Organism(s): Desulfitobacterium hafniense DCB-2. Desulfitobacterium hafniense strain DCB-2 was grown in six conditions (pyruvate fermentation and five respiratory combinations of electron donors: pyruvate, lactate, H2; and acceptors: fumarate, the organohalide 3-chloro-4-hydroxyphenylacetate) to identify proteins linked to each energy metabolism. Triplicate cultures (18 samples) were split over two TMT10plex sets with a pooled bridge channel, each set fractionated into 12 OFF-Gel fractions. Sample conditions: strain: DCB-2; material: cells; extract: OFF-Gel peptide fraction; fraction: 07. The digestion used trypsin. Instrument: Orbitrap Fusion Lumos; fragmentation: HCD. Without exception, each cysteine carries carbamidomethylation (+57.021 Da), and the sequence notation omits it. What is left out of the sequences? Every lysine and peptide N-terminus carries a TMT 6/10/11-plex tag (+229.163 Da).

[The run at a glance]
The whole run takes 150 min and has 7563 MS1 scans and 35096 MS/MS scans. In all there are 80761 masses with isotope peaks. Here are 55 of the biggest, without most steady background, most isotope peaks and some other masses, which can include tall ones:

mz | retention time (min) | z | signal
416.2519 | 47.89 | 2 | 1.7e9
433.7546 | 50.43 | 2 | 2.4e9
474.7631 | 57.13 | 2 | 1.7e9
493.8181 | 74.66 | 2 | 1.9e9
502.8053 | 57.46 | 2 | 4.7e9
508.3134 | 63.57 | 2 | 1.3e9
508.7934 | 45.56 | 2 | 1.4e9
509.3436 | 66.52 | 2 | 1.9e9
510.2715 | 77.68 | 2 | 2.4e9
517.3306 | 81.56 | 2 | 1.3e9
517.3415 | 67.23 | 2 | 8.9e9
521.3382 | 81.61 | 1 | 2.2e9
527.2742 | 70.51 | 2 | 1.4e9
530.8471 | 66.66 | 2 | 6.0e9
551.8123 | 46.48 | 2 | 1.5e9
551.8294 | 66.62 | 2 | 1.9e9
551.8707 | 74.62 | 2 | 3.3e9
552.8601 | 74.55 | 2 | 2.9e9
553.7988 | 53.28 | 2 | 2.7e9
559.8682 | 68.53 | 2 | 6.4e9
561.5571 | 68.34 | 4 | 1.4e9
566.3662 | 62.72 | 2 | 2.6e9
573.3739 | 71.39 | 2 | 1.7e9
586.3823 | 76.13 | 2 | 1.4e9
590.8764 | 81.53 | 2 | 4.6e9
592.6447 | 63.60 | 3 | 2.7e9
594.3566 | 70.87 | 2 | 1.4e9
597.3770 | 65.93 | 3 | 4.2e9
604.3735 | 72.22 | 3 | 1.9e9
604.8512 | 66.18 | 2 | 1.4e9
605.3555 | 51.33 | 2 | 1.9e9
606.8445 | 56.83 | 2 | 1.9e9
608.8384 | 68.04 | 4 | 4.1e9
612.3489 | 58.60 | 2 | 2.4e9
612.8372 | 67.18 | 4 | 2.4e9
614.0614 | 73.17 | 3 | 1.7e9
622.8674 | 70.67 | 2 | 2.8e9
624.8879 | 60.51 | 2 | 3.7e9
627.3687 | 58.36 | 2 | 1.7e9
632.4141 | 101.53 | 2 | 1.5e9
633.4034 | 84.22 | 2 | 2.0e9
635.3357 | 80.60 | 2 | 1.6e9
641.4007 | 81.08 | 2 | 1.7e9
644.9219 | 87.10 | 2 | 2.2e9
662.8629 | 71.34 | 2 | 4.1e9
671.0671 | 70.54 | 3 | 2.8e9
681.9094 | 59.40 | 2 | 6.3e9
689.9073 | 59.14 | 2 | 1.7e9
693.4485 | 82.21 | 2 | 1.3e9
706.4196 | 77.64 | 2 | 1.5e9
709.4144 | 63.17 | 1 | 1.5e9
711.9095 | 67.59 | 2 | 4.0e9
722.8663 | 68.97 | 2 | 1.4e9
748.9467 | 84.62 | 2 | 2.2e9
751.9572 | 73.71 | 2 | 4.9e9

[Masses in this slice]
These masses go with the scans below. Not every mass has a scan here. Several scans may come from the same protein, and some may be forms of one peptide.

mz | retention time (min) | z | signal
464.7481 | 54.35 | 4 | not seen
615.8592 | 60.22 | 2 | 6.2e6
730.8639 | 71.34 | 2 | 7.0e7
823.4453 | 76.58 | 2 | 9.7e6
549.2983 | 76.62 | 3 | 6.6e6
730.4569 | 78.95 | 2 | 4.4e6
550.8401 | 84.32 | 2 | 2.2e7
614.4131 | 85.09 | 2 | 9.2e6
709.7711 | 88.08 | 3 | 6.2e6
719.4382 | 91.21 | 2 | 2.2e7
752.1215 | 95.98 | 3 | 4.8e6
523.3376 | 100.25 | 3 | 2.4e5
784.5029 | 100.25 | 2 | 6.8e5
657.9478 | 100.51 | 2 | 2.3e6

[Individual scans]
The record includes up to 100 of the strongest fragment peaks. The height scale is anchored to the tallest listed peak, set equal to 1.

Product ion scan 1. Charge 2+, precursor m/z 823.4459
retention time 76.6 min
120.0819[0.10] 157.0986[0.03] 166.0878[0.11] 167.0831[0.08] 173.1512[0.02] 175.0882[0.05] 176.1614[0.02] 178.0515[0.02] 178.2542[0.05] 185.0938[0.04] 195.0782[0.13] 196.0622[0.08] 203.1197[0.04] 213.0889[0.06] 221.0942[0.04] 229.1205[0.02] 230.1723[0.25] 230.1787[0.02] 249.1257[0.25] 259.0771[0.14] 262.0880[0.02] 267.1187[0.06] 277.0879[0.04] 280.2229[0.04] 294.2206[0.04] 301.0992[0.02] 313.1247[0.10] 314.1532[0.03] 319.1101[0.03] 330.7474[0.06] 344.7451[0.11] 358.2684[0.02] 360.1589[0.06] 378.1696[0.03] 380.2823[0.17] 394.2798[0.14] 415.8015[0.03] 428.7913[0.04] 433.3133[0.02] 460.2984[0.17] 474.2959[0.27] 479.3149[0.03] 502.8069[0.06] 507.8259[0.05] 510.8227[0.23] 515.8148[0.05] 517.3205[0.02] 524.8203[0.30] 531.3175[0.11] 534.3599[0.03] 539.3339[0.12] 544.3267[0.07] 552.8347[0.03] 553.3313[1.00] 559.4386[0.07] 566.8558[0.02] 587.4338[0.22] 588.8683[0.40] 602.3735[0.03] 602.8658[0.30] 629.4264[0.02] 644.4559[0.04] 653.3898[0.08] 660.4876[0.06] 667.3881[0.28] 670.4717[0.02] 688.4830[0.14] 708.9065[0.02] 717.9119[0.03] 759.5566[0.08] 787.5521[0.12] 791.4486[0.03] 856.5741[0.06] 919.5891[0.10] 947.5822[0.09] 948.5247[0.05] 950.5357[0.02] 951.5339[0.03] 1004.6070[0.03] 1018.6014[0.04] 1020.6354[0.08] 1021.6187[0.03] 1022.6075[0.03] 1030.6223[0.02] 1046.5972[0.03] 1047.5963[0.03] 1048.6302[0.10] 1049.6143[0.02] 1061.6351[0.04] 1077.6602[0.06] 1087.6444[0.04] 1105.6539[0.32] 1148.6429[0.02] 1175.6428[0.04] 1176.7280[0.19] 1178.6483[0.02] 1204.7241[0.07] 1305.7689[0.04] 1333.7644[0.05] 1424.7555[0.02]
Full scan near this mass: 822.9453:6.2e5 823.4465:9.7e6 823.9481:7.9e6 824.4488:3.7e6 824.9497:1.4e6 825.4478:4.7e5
Top hit: KTVCTGVEM(+15.99)F 99%
Protein: Elongation factor Tu (tuf, B8G1W4)
Explained peaks: 120.0819: Imm-F | 157.0986: internal GV | 166.0878: y1 | 229.1205: internal VE | 230.1723: tag ion | 249.1257: y2-CH4SO | 259.0771: internal EM(+15.99)-H2O | 262.0880: internal CT | 277.0879: internal EM(+15.99) | 301.0992: internal CTG-H2O | 313.1247: y2 | 319.1101: internal CTG | 378.1696: y3-CH4SO | 515.8148: b5-H2O²⁺ | 524.8203: b5²⁺ | 544.3267: b6-H2O²⁺ | 553.3313: b6²⁺ | 559.4386: a1 | 587.4338: b1 | 602.8658: b7²⁺ | 660.4876: a2 | 667.3881: b8²⁺ | 670.4717: b2-H2O | 688.4830: b2 | 759.5566: a3 | 787.5521: b3 | 791.4486: p-CH4SO²⁺ | 919.5891: a4 | 947.5822: b4 | 1020.6354: a5 | 1030.6223: b5-H2O | 1048.6302: b5 | 1077.6602: a6 | 1087.6444: b6-H2O | 1105.6539: b6 | 1176.7280: a7 | 1204.7241: b7 | 1305.7689: a8 | 1333.7644: b8

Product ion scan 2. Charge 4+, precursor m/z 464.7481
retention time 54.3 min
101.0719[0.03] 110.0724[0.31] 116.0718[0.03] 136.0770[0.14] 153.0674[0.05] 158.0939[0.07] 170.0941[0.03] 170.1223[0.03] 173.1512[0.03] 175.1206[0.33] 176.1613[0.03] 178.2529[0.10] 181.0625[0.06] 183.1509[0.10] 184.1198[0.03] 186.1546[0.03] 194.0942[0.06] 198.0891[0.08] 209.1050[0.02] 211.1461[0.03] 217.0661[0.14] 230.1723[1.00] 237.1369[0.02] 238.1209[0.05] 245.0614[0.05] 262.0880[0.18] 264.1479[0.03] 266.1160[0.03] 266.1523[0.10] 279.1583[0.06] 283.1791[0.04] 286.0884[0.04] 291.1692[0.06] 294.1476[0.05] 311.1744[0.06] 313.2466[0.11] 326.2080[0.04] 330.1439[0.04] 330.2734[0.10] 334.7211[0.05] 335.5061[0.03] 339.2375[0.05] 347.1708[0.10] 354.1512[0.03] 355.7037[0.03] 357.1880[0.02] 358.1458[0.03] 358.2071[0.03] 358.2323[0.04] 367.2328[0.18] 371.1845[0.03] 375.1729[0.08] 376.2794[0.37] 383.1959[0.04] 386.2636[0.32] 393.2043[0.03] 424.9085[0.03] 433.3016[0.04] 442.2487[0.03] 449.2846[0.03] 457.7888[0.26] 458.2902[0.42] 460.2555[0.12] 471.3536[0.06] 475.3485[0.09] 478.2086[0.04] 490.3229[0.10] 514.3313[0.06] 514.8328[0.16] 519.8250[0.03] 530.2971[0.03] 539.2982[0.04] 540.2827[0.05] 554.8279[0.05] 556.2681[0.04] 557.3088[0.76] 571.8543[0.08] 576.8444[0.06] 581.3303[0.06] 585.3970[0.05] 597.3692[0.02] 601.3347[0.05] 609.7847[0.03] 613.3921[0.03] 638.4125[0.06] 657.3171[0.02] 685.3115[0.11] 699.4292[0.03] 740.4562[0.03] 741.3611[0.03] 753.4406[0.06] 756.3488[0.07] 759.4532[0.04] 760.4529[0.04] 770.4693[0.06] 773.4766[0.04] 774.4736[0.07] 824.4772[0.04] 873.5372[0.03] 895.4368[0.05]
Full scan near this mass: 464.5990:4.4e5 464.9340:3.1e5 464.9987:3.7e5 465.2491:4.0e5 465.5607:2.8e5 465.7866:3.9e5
Top hit: HVDCPGHADYVK 99%
Protein: Elongation factor Tu (tuf, B8G1W4)
Explained peaks: 110.0724: Imm-H | 136.0770: Imm-Y | 184.1198: b1²⁺ | 230.1723: tag ion | 291.1692: b3²⁺ | 339.2375: a1 | 367.2328: b1 | 371.1845: b4²⁺ | 376.2794: y1 | 475.3485: y2 | 581.3303: b3 | 609.7847: b9²⁺ | 638.4125: y3 | 741.3611: b4 | 753.4406: y4 | 824.4772: y5 | 895.4368: b6

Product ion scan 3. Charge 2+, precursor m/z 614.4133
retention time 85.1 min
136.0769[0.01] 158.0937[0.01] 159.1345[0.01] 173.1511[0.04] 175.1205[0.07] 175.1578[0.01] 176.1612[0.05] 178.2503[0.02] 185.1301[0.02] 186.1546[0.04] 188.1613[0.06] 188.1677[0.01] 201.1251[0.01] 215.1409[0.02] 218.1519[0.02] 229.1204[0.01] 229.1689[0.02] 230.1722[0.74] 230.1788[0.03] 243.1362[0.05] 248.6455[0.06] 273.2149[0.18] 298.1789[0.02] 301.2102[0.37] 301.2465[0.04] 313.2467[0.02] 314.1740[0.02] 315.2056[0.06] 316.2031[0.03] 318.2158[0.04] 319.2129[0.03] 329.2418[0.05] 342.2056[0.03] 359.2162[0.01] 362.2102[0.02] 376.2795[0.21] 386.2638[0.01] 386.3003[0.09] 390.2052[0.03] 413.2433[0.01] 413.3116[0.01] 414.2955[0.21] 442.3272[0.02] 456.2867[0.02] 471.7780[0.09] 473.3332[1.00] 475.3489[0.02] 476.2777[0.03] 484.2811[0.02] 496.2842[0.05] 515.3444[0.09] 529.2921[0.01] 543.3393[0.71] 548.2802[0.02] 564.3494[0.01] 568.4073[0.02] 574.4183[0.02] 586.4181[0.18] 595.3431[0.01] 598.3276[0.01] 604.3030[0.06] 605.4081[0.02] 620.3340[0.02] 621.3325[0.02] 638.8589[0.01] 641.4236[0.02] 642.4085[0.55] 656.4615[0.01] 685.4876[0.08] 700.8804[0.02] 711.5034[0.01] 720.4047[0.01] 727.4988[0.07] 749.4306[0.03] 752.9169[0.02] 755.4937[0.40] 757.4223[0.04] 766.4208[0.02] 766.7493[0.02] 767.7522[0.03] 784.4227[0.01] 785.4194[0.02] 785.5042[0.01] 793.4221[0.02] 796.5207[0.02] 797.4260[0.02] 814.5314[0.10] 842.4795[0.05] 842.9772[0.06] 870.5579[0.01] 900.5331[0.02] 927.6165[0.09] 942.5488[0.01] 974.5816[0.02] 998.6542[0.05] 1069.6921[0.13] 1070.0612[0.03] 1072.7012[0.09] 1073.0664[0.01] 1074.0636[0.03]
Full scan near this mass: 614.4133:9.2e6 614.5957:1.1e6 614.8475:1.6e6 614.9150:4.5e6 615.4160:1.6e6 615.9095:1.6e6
Top hit: ALLDLPK 45%; or other 55%
Explained peaks: 201.1251: internal LD-CO | 229.1204: internal LD | 230.1722: tag ion | 273.2149: a1 | 301.2102: b1 | 342.2056: internal LLD | 376.2795: y1 | 386.3003: a2 | 414.2955: b2 | 473.3332: y2 | 568.4073: y3-H2O | 586.4181: y3 | 605.4081: p-H2O²⁺ | 642.4085: b4 | 727.4988: a5 | 755.4937: b5 | 796.5207: y5-H2O | 814.5314: y5 | 927.6165: y6

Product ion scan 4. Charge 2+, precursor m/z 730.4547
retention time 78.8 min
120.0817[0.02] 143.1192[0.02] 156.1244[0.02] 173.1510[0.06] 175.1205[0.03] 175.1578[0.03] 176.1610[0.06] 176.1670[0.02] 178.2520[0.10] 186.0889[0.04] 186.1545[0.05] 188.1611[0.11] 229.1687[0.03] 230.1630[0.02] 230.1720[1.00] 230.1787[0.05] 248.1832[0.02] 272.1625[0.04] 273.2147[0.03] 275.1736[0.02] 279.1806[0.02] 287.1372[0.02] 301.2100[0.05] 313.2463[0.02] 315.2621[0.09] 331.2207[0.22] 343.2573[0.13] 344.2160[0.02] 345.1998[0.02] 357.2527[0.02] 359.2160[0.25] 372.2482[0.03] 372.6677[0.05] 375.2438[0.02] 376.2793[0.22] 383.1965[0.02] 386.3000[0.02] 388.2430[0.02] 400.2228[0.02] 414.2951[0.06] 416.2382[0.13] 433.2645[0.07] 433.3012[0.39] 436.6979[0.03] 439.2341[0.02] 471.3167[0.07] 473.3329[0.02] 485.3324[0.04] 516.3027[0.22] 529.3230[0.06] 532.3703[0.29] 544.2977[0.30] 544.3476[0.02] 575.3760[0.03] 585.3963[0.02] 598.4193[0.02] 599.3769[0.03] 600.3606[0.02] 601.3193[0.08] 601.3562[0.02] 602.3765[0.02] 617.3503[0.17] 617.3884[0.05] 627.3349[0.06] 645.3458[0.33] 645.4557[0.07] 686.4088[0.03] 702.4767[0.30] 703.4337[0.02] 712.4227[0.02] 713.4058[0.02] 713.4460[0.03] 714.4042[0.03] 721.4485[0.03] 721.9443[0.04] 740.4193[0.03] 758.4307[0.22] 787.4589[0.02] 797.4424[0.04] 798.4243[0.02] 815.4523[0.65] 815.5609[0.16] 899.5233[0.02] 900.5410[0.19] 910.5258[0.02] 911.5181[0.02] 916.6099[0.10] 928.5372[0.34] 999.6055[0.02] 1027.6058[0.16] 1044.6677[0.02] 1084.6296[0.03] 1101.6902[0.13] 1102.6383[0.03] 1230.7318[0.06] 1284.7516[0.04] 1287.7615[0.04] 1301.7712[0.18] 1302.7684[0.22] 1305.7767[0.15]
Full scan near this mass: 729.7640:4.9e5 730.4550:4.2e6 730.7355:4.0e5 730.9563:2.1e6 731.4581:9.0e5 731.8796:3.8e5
Top hit: EGQTLGIVGK 99%
Protein: ABC transporter related (Dhaf_2849, B8FXF3)
Explained peaks: 186.0889: internal GQ | 230.1720: tag ion | 272.1625: internal TLG | 287.1372: internal GQT | 331.2207: a1 | 359.2160: b1 | 376.2793: y1 | 388.2430: a2 | 400.2228: internal GQTL | 416.2382: b2 | 433.3012: y2 | 516.3027: a3 | 532.3703: y3 | 544.2977: b3 | 617.3503: a4 | 627.3349: b4-H2O | 645.3458: b4 | 645.4557: y4 | 702.4767: y5 | 721.4485: p-H2O²⁺ | 721.9443: p-NH3²⁺ | 740.4193: b5-H2O | 758.4307: b5 | 787.4589: a6 | 797.4424: b6-H2O | 798.4243: b6-NH3 | 815.4523: b6 | 815.5609: y6 | 900.5410: a7 | 910.5258: b7-H2O | 911.5181: b7-NH3 | 916.6099: y7 | 928.5372: b7 | 999.6055: a8 | 1027.6058: b8 | 1044.6677: y8 | 1084.6296: b9 | 1101.6902: y9

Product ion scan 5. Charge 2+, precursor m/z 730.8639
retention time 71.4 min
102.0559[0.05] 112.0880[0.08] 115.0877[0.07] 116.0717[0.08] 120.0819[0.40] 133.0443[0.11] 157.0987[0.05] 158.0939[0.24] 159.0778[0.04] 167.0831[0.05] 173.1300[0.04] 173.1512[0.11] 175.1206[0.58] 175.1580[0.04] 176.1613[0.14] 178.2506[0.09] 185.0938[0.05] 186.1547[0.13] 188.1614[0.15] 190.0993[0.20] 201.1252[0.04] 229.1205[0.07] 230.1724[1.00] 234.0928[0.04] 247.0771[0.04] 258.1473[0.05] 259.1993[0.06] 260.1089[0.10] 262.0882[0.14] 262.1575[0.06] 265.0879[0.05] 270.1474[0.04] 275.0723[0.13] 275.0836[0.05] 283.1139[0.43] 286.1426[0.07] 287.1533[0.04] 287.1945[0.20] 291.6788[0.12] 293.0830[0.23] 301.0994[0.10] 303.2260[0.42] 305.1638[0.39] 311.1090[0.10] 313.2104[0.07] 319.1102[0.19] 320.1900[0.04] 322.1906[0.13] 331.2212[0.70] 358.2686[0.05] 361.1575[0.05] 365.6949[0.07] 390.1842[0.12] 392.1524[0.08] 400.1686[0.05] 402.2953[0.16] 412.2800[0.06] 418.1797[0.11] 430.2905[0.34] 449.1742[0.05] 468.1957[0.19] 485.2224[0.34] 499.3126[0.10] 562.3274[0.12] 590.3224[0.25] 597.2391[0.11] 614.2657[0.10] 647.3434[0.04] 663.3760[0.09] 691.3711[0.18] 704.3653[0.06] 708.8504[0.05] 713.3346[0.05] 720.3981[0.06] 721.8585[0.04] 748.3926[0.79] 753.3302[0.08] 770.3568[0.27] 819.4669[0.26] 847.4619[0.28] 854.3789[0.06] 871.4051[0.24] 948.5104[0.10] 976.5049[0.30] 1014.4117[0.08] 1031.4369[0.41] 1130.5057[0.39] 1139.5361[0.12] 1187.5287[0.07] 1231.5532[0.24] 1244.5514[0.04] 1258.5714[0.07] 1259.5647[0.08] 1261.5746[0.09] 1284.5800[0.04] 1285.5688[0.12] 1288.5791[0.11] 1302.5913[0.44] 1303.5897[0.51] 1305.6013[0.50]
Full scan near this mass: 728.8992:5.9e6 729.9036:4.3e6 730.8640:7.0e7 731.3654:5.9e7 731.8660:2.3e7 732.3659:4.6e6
Top hit: TVCTGVEM(+31.99)FR 90%
Protein: Elongation factor Tu (tuf, B8G1W4)
Explained peaks: 102.0559: Imm-E | 112.0880: Imm-R-NH3 | 120.0819: Imm-F | 133.0443: Imm-C(cam) | 157.0987: internal GV | 158.0939: y1-NH3 | 159.0778: internal TG | 175.1206: y1 | 201.1252: internal VE-CO | 229.1205: internal VE | 230.1724: tag ion | 234.0928: internal CT-CO | 258.1473: internal TGV | 260.1089: internal VC | 262.0882: internal CT | 265.0879: internal EM(+31.99)-CO | 275.0723: internal EM(+31.99)-H2O | 283.1139: internal M(+31.99)F-CO | 286.1426: internal GVE | 293.0830: internal EM(+31.99) | 301.0994: internal CTG-H2O | 303.2260: a1 | 305.1638: y2-NH3 | 311.1090: internal M(+31.99)F | 319.1102: internal CTG | 322.1906: y2 | 331.2212: b1 | 361.1575: internal VCT | 392.1524: internal VEM(+31.99) | 402.2953: a2 | 412.2800: b2-H2O | 418.1797: internal VCTG | 430.2905: b2 | 449.1742: internal GVEM(+31.99) | 468.1957: y3-NH3 | 485.2224: y3 | 562.3274: a3 | 590.3224: b3 | 597.2391: y4-NH3 | 614.2657: y4 | 663.3760: a4 | 691.3711: b4 | 713.3346: y5 | 720.3981: a5 | 721.8585: p-H2O²⁺ | 748.3926: b5 | 753.3302: y6-NH3 | 770.3568: y6 | 819.4669: a6 | 847.4619: b6 | 854.3789: y7-NH3 | 871.4051: y7 | 948.5104: a7 | 976.5049: b7 | 1014.4117: y8-NH3 | 1031.4369: y8 | 1130.5057: y9 | 1139.5361: b8

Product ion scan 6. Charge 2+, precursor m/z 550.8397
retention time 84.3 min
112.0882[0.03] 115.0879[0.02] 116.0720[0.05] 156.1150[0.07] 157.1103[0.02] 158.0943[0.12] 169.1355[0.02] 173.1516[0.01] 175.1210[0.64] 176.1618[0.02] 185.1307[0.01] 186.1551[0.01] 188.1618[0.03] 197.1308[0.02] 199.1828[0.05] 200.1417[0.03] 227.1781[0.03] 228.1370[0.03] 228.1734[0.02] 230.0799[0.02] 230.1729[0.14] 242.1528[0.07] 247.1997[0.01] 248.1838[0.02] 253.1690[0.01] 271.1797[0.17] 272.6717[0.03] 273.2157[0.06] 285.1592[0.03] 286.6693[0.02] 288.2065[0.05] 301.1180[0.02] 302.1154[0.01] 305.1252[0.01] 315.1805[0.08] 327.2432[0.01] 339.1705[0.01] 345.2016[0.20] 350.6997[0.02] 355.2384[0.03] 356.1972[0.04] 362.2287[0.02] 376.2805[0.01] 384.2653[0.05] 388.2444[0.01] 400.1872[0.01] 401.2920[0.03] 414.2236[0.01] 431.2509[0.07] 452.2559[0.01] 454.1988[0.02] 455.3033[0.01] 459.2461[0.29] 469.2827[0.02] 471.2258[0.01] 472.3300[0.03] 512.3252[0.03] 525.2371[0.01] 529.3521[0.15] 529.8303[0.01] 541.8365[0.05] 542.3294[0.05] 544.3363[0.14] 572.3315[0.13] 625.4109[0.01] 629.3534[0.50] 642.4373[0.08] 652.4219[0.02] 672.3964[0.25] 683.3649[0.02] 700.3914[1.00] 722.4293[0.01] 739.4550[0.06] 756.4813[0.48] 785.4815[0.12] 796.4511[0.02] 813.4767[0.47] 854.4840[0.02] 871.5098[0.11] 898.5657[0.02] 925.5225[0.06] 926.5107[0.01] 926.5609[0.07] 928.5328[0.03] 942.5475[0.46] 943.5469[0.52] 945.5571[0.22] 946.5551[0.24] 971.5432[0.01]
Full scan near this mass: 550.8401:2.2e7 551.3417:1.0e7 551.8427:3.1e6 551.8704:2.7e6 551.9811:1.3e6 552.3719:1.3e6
Top hit: DNIGALLR 99%
Protein: Elongation factor Tu (tuf, B8G1W4)
Explained peaks: 112.0882: Imm-R-NH3 | 157.1103: y1-H2O | 158.0943: y1-NH3 | 175.1210: y1 | 185.1307: internal AL | 199.1828: internal LL-CO | 200.1417: internal NI-CO | 227.1781: internal LL | 228.1370: internal NI | 230.1729: tag ion | 242.1528: internal IGA | 271.1797: y2-NH3 | 285.1592: internal NIG | 288.2065: y2 | 345.2016: b1 | 355.2384: internal IGAL | 356.1972: internal NIGA | 384.2653: y3-NH3 | 401.2920: y3 | 431.2509: a2 | 455.3033: y4-NH3 | 459.2461: b2 | 472.3300: y4 | 512.3252: y5-NH3 | 529.3521: y5 | 541.8365: p-H2O²⁺ | 542.3294: p-NH3²⁺ | 544.3363: a3 | 572.3315: b3 | 625.4109: y6-NH3 | 629.3534: b4 | 642.4373: y6 | 672.3964: a5 | 683.3649: b5-NH3 | 700.3914: b5 | 739.4550: y7-NH3 | 756.4813: y7 | 785.4815: a6 | 796.4511: b6-NH3 | 813.4767: b6 | 898.5657: a7 | 926.5609: b7

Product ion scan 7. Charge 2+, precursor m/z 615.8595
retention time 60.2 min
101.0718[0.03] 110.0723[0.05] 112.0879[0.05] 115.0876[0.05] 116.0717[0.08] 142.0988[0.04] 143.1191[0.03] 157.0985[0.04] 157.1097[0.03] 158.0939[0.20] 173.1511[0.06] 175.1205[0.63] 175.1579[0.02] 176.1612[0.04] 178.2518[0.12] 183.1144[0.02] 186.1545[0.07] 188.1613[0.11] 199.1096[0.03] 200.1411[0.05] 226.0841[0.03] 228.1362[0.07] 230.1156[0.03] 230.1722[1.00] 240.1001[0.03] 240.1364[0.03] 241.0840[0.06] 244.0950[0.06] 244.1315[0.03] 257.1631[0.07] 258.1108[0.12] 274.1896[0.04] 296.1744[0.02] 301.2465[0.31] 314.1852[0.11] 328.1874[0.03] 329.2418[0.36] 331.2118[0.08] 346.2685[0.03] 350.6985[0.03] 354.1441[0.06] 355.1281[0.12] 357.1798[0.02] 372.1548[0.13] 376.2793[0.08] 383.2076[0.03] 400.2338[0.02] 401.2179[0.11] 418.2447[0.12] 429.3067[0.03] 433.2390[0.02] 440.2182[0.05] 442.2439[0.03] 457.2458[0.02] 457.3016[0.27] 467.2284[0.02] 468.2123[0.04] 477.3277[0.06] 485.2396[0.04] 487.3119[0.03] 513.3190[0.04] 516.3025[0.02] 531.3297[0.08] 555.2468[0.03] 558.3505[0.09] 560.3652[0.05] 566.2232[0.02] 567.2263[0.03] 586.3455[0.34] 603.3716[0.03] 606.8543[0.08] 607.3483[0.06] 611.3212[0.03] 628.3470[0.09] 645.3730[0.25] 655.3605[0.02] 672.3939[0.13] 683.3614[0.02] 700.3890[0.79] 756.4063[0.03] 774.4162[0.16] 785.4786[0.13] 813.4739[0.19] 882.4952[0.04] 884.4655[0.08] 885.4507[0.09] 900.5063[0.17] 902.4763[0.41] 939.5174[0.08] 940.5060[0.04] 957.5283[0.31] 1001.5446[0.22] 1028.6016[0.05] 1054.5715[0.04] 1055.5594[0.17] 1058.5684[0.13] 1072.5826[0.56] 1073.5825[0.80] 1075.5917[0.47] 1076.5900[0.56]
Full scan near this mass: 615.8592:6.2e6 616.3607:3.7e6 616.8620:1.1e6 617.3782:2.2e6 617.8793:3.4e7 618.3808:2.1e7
Top hit: VQENISGVR 99%
Protein: ABC transporter related (Dhaf_2849, B8FXF3)
Explained peaks: 101.0718: Imm-Q | 112.0879: Imm-R-NH3 | 157.0985: internal GV | 157.1097: y1-H2O | 158.0939: y1-NH3 | 175.1205: y1 | 200.1411: internal NI-CO | 226.0841: internal EN-H2O | 228.1362: internal NI | 230.1156: internal QE-CO | 230.1722: tag ion | 240.1001: internal QE-H2O | 244.0950: internal EN | 244.1315: internal SGV | 257.1631: y2-NH3 | 258.1108: internal QE | 274.1896: y2 | 301.2465: a1 | 314.1852: y3-NH3 | 329.2418: b1 | 331.2118: y3 | 354.1441: internal QEN-H2O | 357.1798: internal ENI | 372.1548: internal QEN | 400.2338: y4-H2O | 401.2179: y4-NH3 | 418.2447: y4 | 429.3067: a2 | 457.3016: b2 | 485.2396: internal QENI | 513.3190: y5-H2O | 531.3297: y5 | 558.3505: a3 | 586.3455: b3 | 606.8543: p-H2O²⁺ | 607.3483: p-NH3²⁺ | 628.3470: y6-NH3 | 645.3730: y6 | 672.3939: a4 | 683.3614: b4-NH3 | 700.3890: b4 | 756.4063: y7-H2O | 774.4162: y7 | 785.4786: a5 | 813.4739: b5 | 882.4952: b6-H2O | 884.4655: y8-H2O | 885.4507: y8-NH3 | 900.5063: b6 | 902.4763: y8 | 939.5174: b7-H2O | 940.5060: b7-NH3 | 957.5283: b7

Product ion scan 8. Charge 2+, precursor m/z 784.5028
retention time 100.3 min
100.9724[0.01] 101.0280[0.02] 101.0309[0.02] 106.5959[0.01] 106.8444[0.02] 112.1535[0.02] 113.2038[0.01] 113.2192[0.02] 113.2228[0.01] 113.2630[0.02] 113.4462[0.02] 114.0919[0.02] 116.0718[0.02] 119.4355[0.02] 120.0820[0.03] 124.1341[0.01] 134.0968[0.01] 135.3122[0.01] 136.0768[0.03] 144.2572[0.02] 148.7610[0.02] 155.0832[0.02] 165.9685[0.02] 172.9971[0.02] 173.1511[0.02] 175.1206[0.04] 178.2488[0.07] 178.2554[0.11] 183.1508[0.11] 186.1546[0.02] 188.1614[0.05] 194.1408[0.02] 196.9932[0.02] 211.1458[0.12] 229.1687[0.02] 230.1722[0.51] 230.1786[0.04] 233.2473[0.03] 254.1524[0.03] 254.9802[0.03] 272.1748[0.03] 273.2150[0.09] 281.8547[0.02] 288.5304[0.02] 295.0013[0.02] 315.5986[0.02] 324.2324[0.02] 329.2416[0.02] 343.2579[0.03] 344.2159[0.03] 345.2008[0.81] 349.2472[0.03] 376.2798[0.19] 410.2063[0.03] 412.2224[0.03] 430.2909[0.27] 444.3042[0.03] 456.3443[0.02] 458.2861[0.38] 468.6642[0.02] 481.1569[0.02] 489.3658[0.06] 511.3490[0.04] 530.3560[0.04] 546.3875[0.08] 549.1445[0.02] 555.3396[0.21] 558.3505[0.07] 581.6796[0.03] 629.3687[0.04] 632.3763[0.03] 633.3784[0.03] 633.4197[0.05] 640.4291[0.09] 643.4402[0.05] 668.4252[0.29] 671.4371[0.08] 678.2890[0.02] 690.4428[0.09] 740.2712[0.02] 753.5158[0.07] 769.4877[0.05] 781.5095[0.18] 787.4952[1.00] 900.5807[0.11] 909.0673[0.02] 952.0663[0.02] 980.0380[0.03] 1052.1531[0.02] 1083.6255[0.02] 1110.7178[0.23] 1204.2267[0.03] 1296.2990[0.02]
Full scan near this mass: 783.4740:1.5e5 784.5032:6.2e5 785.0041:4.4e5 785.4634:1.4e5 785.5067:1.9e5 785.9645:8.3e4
Top hit: DIPIIPGSGLK 99%
Protein: Elongation factor Tu (tuf, B8G1W4)
Explained peaks: 155.0832: internal PG | 183.1508: internal IP-CO | 211.1458: internal IP | 230.1722: tag ion | 324.2324: internal IPI | 345.2008: b1 | 376.2798: y1 | 412.2224: internal PGSGL | 430.2909: a2 | 458.2861: b2 | 489.3658: y2 | 546.3875: y3 | 555.3396: b3 | 633.4197: y4 | 640.4291: a4 | 668.4252: b4 | 690.4428: y5 | 753.5158: a5 | 769.4877: y6-H2O | 781.5095: b5 | 787.4952: y6 | 900.5807: y7 | 1110.7178: y9

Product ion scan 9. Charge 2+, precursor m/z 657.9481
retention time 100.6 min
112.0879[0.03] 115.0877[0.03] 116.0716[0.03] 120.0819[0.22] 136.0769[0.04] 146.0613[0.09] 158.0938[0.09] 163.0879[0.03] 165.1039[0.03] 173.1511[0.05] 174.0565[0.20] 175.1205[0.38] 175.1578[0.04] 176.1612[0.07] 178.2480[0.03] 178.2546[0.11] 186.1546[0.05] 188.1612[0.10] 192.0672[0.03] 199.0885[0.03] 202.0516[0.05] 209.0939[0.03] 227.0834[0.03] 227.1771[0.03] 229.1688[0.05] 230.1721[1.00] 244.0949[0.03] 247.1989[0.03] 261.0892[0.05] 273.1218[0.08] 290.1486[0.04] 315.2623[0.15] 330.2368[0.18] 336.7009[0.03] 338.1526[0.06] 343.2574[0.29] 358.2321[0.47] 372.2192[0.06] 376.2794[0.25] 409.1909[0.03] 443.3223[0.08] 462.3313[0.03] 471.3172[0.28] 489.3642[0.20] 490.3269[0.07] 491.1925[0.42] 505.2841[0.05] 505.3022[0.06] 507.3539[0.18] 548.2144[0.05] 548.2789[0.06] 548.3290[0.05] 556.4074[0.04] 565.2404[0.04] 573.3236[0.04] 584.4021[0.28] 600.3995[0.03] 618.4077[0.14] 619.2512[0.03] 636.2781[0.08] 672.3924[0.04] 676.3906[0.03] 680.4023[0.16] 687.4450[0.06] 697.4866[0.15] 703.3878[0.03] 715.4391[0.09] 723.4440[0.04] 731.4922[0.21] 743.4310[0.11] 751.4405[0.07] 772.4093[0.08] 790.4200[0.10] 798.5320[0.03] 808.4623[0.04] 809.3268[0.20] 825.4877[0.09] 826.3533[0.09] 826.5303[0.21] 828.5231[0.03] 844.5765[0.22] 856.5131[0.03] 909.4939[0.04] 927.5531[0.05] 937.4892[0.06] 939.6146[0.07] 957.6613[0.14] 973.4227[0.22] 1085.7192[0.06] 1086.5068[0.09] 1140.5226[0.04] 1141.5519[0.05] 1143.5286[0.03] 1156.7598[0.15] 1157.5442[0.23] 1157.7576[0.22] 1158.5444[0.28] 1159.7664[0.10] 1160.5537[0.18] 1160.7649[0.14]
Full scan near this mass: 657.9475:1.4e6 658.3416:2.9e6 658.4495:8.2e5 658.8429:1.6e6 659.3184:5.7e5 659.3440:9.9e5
Top hit: QILLELK 99%
Protein: ABC transporter related (Dhaf_2849, B8FXF3)
Explained peaks: 230.1721: tag ion | 330.2368: a1 | 358.2321: b1 | 376.2794: y1 | 443.3223: a2 | 471.3172: b2 | 489.3642: y2 | 556.4074: a3 | 584.4021: b3 | 600.3995: y3-H2O | 618.4077: y3 | 697.4866: b4 | 731.4922: y4 | 798.5320: a5 | 826.5303: b5 | 844.5765: y5 | 939.6146: b6 | 957.6613: y6

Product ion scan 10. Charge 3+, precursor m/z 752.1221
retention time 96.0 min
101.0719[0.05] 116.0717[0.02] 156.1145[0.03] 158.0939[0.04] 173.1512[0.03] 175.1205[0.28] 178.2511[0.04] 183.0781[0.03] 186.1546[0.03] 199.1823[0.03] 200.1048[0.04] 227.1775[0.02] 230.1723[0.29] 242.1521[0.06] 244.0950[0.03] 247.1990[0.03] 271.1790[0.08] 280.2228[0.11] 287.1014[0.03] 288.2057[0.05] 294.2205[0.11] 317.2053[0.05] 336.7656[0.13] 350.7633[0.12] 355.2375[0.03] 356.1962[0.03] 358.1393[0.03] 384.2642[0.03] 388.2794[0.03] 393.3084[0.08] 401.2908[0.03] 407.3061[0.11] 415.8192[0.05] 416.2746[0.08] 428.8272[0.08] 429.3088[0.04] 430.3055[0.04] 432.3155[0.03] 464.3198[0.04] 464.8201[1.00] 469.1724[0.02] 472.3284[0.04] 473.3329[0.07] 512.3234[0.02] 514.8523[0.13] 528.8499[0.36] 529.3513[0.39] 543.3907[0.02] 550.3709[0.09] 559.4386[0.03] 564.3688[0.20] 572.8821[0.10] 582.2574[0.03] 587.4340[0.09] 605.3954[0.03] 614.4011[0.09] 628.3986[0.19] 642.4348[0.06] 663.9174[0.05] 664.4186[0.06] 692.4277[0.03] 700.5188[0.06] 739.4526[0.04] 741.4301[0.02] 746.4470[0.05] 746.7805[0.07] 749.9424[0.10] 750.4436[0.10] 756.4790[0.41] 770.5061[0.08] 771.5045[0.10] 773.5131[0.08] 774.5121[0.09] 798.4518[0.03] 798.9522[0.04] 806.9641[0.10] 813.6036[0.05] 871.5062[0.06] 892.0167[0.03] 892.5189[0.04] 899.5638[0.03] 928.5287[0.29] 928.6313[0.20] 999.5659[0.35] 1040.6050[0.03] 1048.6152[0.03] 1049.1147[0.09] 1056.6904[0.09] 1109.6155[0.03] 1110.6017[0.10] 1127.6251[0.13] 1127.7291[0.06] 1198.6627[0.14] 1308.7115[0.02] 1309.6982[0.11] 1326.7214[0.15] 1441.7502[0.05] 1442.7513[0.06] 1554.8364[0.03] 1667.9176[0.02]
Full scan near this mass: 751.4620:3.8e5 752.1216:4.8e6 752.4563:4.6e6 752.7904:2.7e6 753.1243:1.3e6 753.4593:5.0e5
Compared with scan 6, the neutral mass is about 1153.68 Da heavier. The peaks in common include scan 6's y1, y2, y3, y4, y5, y6 and y7.
Top hit: KLLDQAQAGDNIGALLR 99%
Protein: Elongation factor Tu (tuf, B8G1W4)
Explained peaks: 101.0719: Imm-Q | 158.0939: y1-NH3 | 175.1205: y1 | 199.1823: internal LL-CO | 200.1048: internal QA | 227.1775: internal LL | 230.1723: tag ion | 242.1521: internal IGA | 244.0950: internal DQ | 271.1790: y2-NH3 | 287.1014: internal GDN | 288.2057: y2 | 294.2205: b1²⁺ | 350.7633: b2²⁺ | 355.2375: internal IGAL | 356.1962: internal NIGA | 358.1393: internal AGDN | 384.2642: y3-NH3 | 401.2908: y3 | 407.3061: b3²⁺ | 464.8201: b4²⁺ | 472.3284: y4 | 512.3234: y5-NH3 | 528.8499: b5²⁺ | 529.3513: y5 | 559.4386: a1 | 564.3688: b6²⁺ | 587.4340: b1 | 628.3986: b7²⁺ | 642.4348: y6 | 663.9174: b8²⁺ | 664.4186: b8²⁺ 13C | 692.4277: b9²⁺ | 700.5188: b2 | 739.4526: y7-NH3 | 741.4301: b10-NH3²⁺ | 746.4470: p-NH3³⁺ | 746.7805: p-NH3³⁺ 13C | 749.9424: b10²⁺ | 750.4436: b10²⁺ 13C | 756.4790: y7 | 798.4518: b11-NH3²⁺ | 798.9522: b11-NH3²⁺ 13C | 806.9641: b11²⁺ | 813.6036: b3 | 871.5062: y8 | 892.0167: b13²⁺ | 892.5189: b13²⁺ 13C | 928.5287: y9 | 928.6313: b4 | 999.5659: y10 | 1056.6904: b5 | 1109.6155: y11-H2O | 1110.6017: y11-NH3 | 1127.6251: y11 | 1127.7291: b6 | 1198.6627: y12 | 1308.7115: y13-H2O | 1309.6982: y13-NH3 | 1326.7214: y13 | 1441.7502: y14 | 1442.7513: y14 13C | 1554.8364: y15 | 1667.9176: y16

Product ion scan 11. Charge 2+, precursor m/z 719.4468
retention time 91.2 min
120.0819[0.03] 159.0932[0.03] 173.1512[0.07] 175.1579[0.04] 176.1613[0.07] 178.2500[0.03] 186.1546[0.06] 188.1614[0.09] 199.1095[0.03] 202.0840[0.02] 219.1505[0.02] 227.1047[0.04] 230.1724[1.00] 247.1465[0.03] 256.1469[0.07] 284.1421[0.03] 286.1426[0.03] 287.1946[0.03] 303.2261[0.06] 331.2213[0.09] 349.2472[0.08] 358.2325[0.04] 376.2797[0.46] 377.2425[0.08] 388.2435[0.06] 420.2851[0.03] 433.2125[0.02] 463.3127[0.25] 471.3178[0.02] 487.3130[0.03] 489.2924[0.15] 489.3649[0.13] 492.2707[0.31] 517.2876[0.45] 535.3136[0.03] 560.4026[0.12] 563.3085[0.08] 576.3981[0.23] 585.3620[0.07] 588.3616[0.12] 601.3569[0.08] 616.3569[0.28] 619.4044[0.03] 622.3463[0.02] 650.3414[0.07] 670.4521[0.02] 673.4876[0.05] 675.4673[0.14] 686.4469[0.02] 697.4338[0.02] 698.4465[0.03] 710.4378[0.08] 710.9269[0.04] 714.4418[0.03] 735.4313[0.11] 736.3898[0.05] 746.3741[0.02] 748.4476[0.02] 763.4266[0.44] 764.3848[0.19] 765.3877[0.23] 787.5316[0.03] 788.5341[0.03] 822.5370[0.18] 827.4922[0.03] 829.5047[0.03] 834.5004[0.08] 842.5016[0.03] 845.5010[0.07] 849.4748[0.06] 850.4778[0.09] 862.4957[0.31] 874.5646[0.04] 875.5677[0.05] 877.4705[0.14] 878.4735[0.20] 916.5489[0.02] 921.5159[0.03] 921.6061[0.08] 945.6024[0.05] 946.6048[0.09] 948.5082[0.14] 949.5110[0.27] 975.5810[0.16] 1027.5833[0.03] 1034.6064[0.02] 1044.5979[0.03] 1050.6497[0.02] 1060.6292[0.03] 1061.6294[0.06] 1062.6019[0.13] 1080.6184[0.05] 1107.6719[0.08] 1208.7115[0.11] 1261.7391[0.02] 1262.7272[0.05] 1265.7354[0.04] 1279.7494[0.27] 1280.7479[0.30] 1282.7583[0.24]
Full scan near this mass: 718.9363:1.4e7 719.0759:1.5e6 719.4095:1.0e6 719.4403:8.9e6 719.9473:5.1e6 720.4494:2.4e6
Top hit: TGEVFVLSK 99%
Protein: Elongation factor Tu (tuf, B8G1W4)
Explained peaks: 120.0819: Imm-F | 230.1724: tag ion | 286.1426: internal GEV | 303.2261: a1 | 331.2213: b1 | 376.2797: y1 | 388.2435: b2 | 433.2125: internal GEVF | 463.3127: y2 | 489.2924: a3 | 517.2876: b3 | 576.3981: y3 | 588.3616: a4 | 616.3569: b4 | 675.4673: y4 | 710.4378: p-H2O²⁺ | 710.9269: p-NH3²⁺ | 735.4313: a5 | 763.4266: b5 | 822.5370: y5 | 834.5004: a6 | 862.4957: b6 | 921.6061: y6 | 975.5810: b7 | 1044.5979: b8-H2O | 1050.6497: y7 | 1107.6719: y8

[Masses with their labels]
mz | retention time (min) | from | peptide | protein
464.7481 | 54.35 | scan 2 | HVDCPGHADYVK | tuf
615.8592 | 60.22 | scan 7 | VQENISGVR | ABC transporter related (B8FXF3)
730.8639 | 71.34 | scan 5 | TVCTGVEM(+31.99)FR | tuf
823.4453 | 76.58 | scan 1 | KTVCTGVEM(+15.99)F | tuf
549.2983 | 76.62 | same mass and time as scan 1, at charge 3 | KTVCTGVEM(+15.99)F | tuf
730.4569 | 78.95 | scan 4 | EGQTLGIVGK | ABC transporter related (B8FXF3)
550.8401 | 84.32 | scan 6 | DNIGALLR | tuf
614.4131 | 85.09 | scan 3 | ALLDLPK (only a guess) | -
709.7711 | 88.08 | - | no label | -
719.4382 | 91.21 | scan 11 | TGEVFVLSK | tuf
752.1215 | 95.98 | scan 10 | KLLDQAQAGDNIGALLR | tuf
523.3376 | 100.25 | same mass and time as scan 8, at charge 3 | DIPIIPGSGLK | tuf
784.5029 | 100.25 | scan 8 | DIPIIPGSGLK | tuf
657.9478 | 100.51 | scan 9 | QILLELK | ABC transporter related (B8FXF3)

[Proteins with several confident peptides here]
- Scans 1, 2, 5, 6, 8, 10 and 11: 7 peptides of Elongation factor Tu (tuf, B8G1W4). These scans cover residues 79-90, 167-177, 259-286 and 312-320 of its 400 residues.
- Scans 4, 7 and 9: 3 peptides of ABC transporter related (Dhaf_2849, B8FXF3). These scans cover residues 200-208, 372-381 and 521-527 of its 595 residues.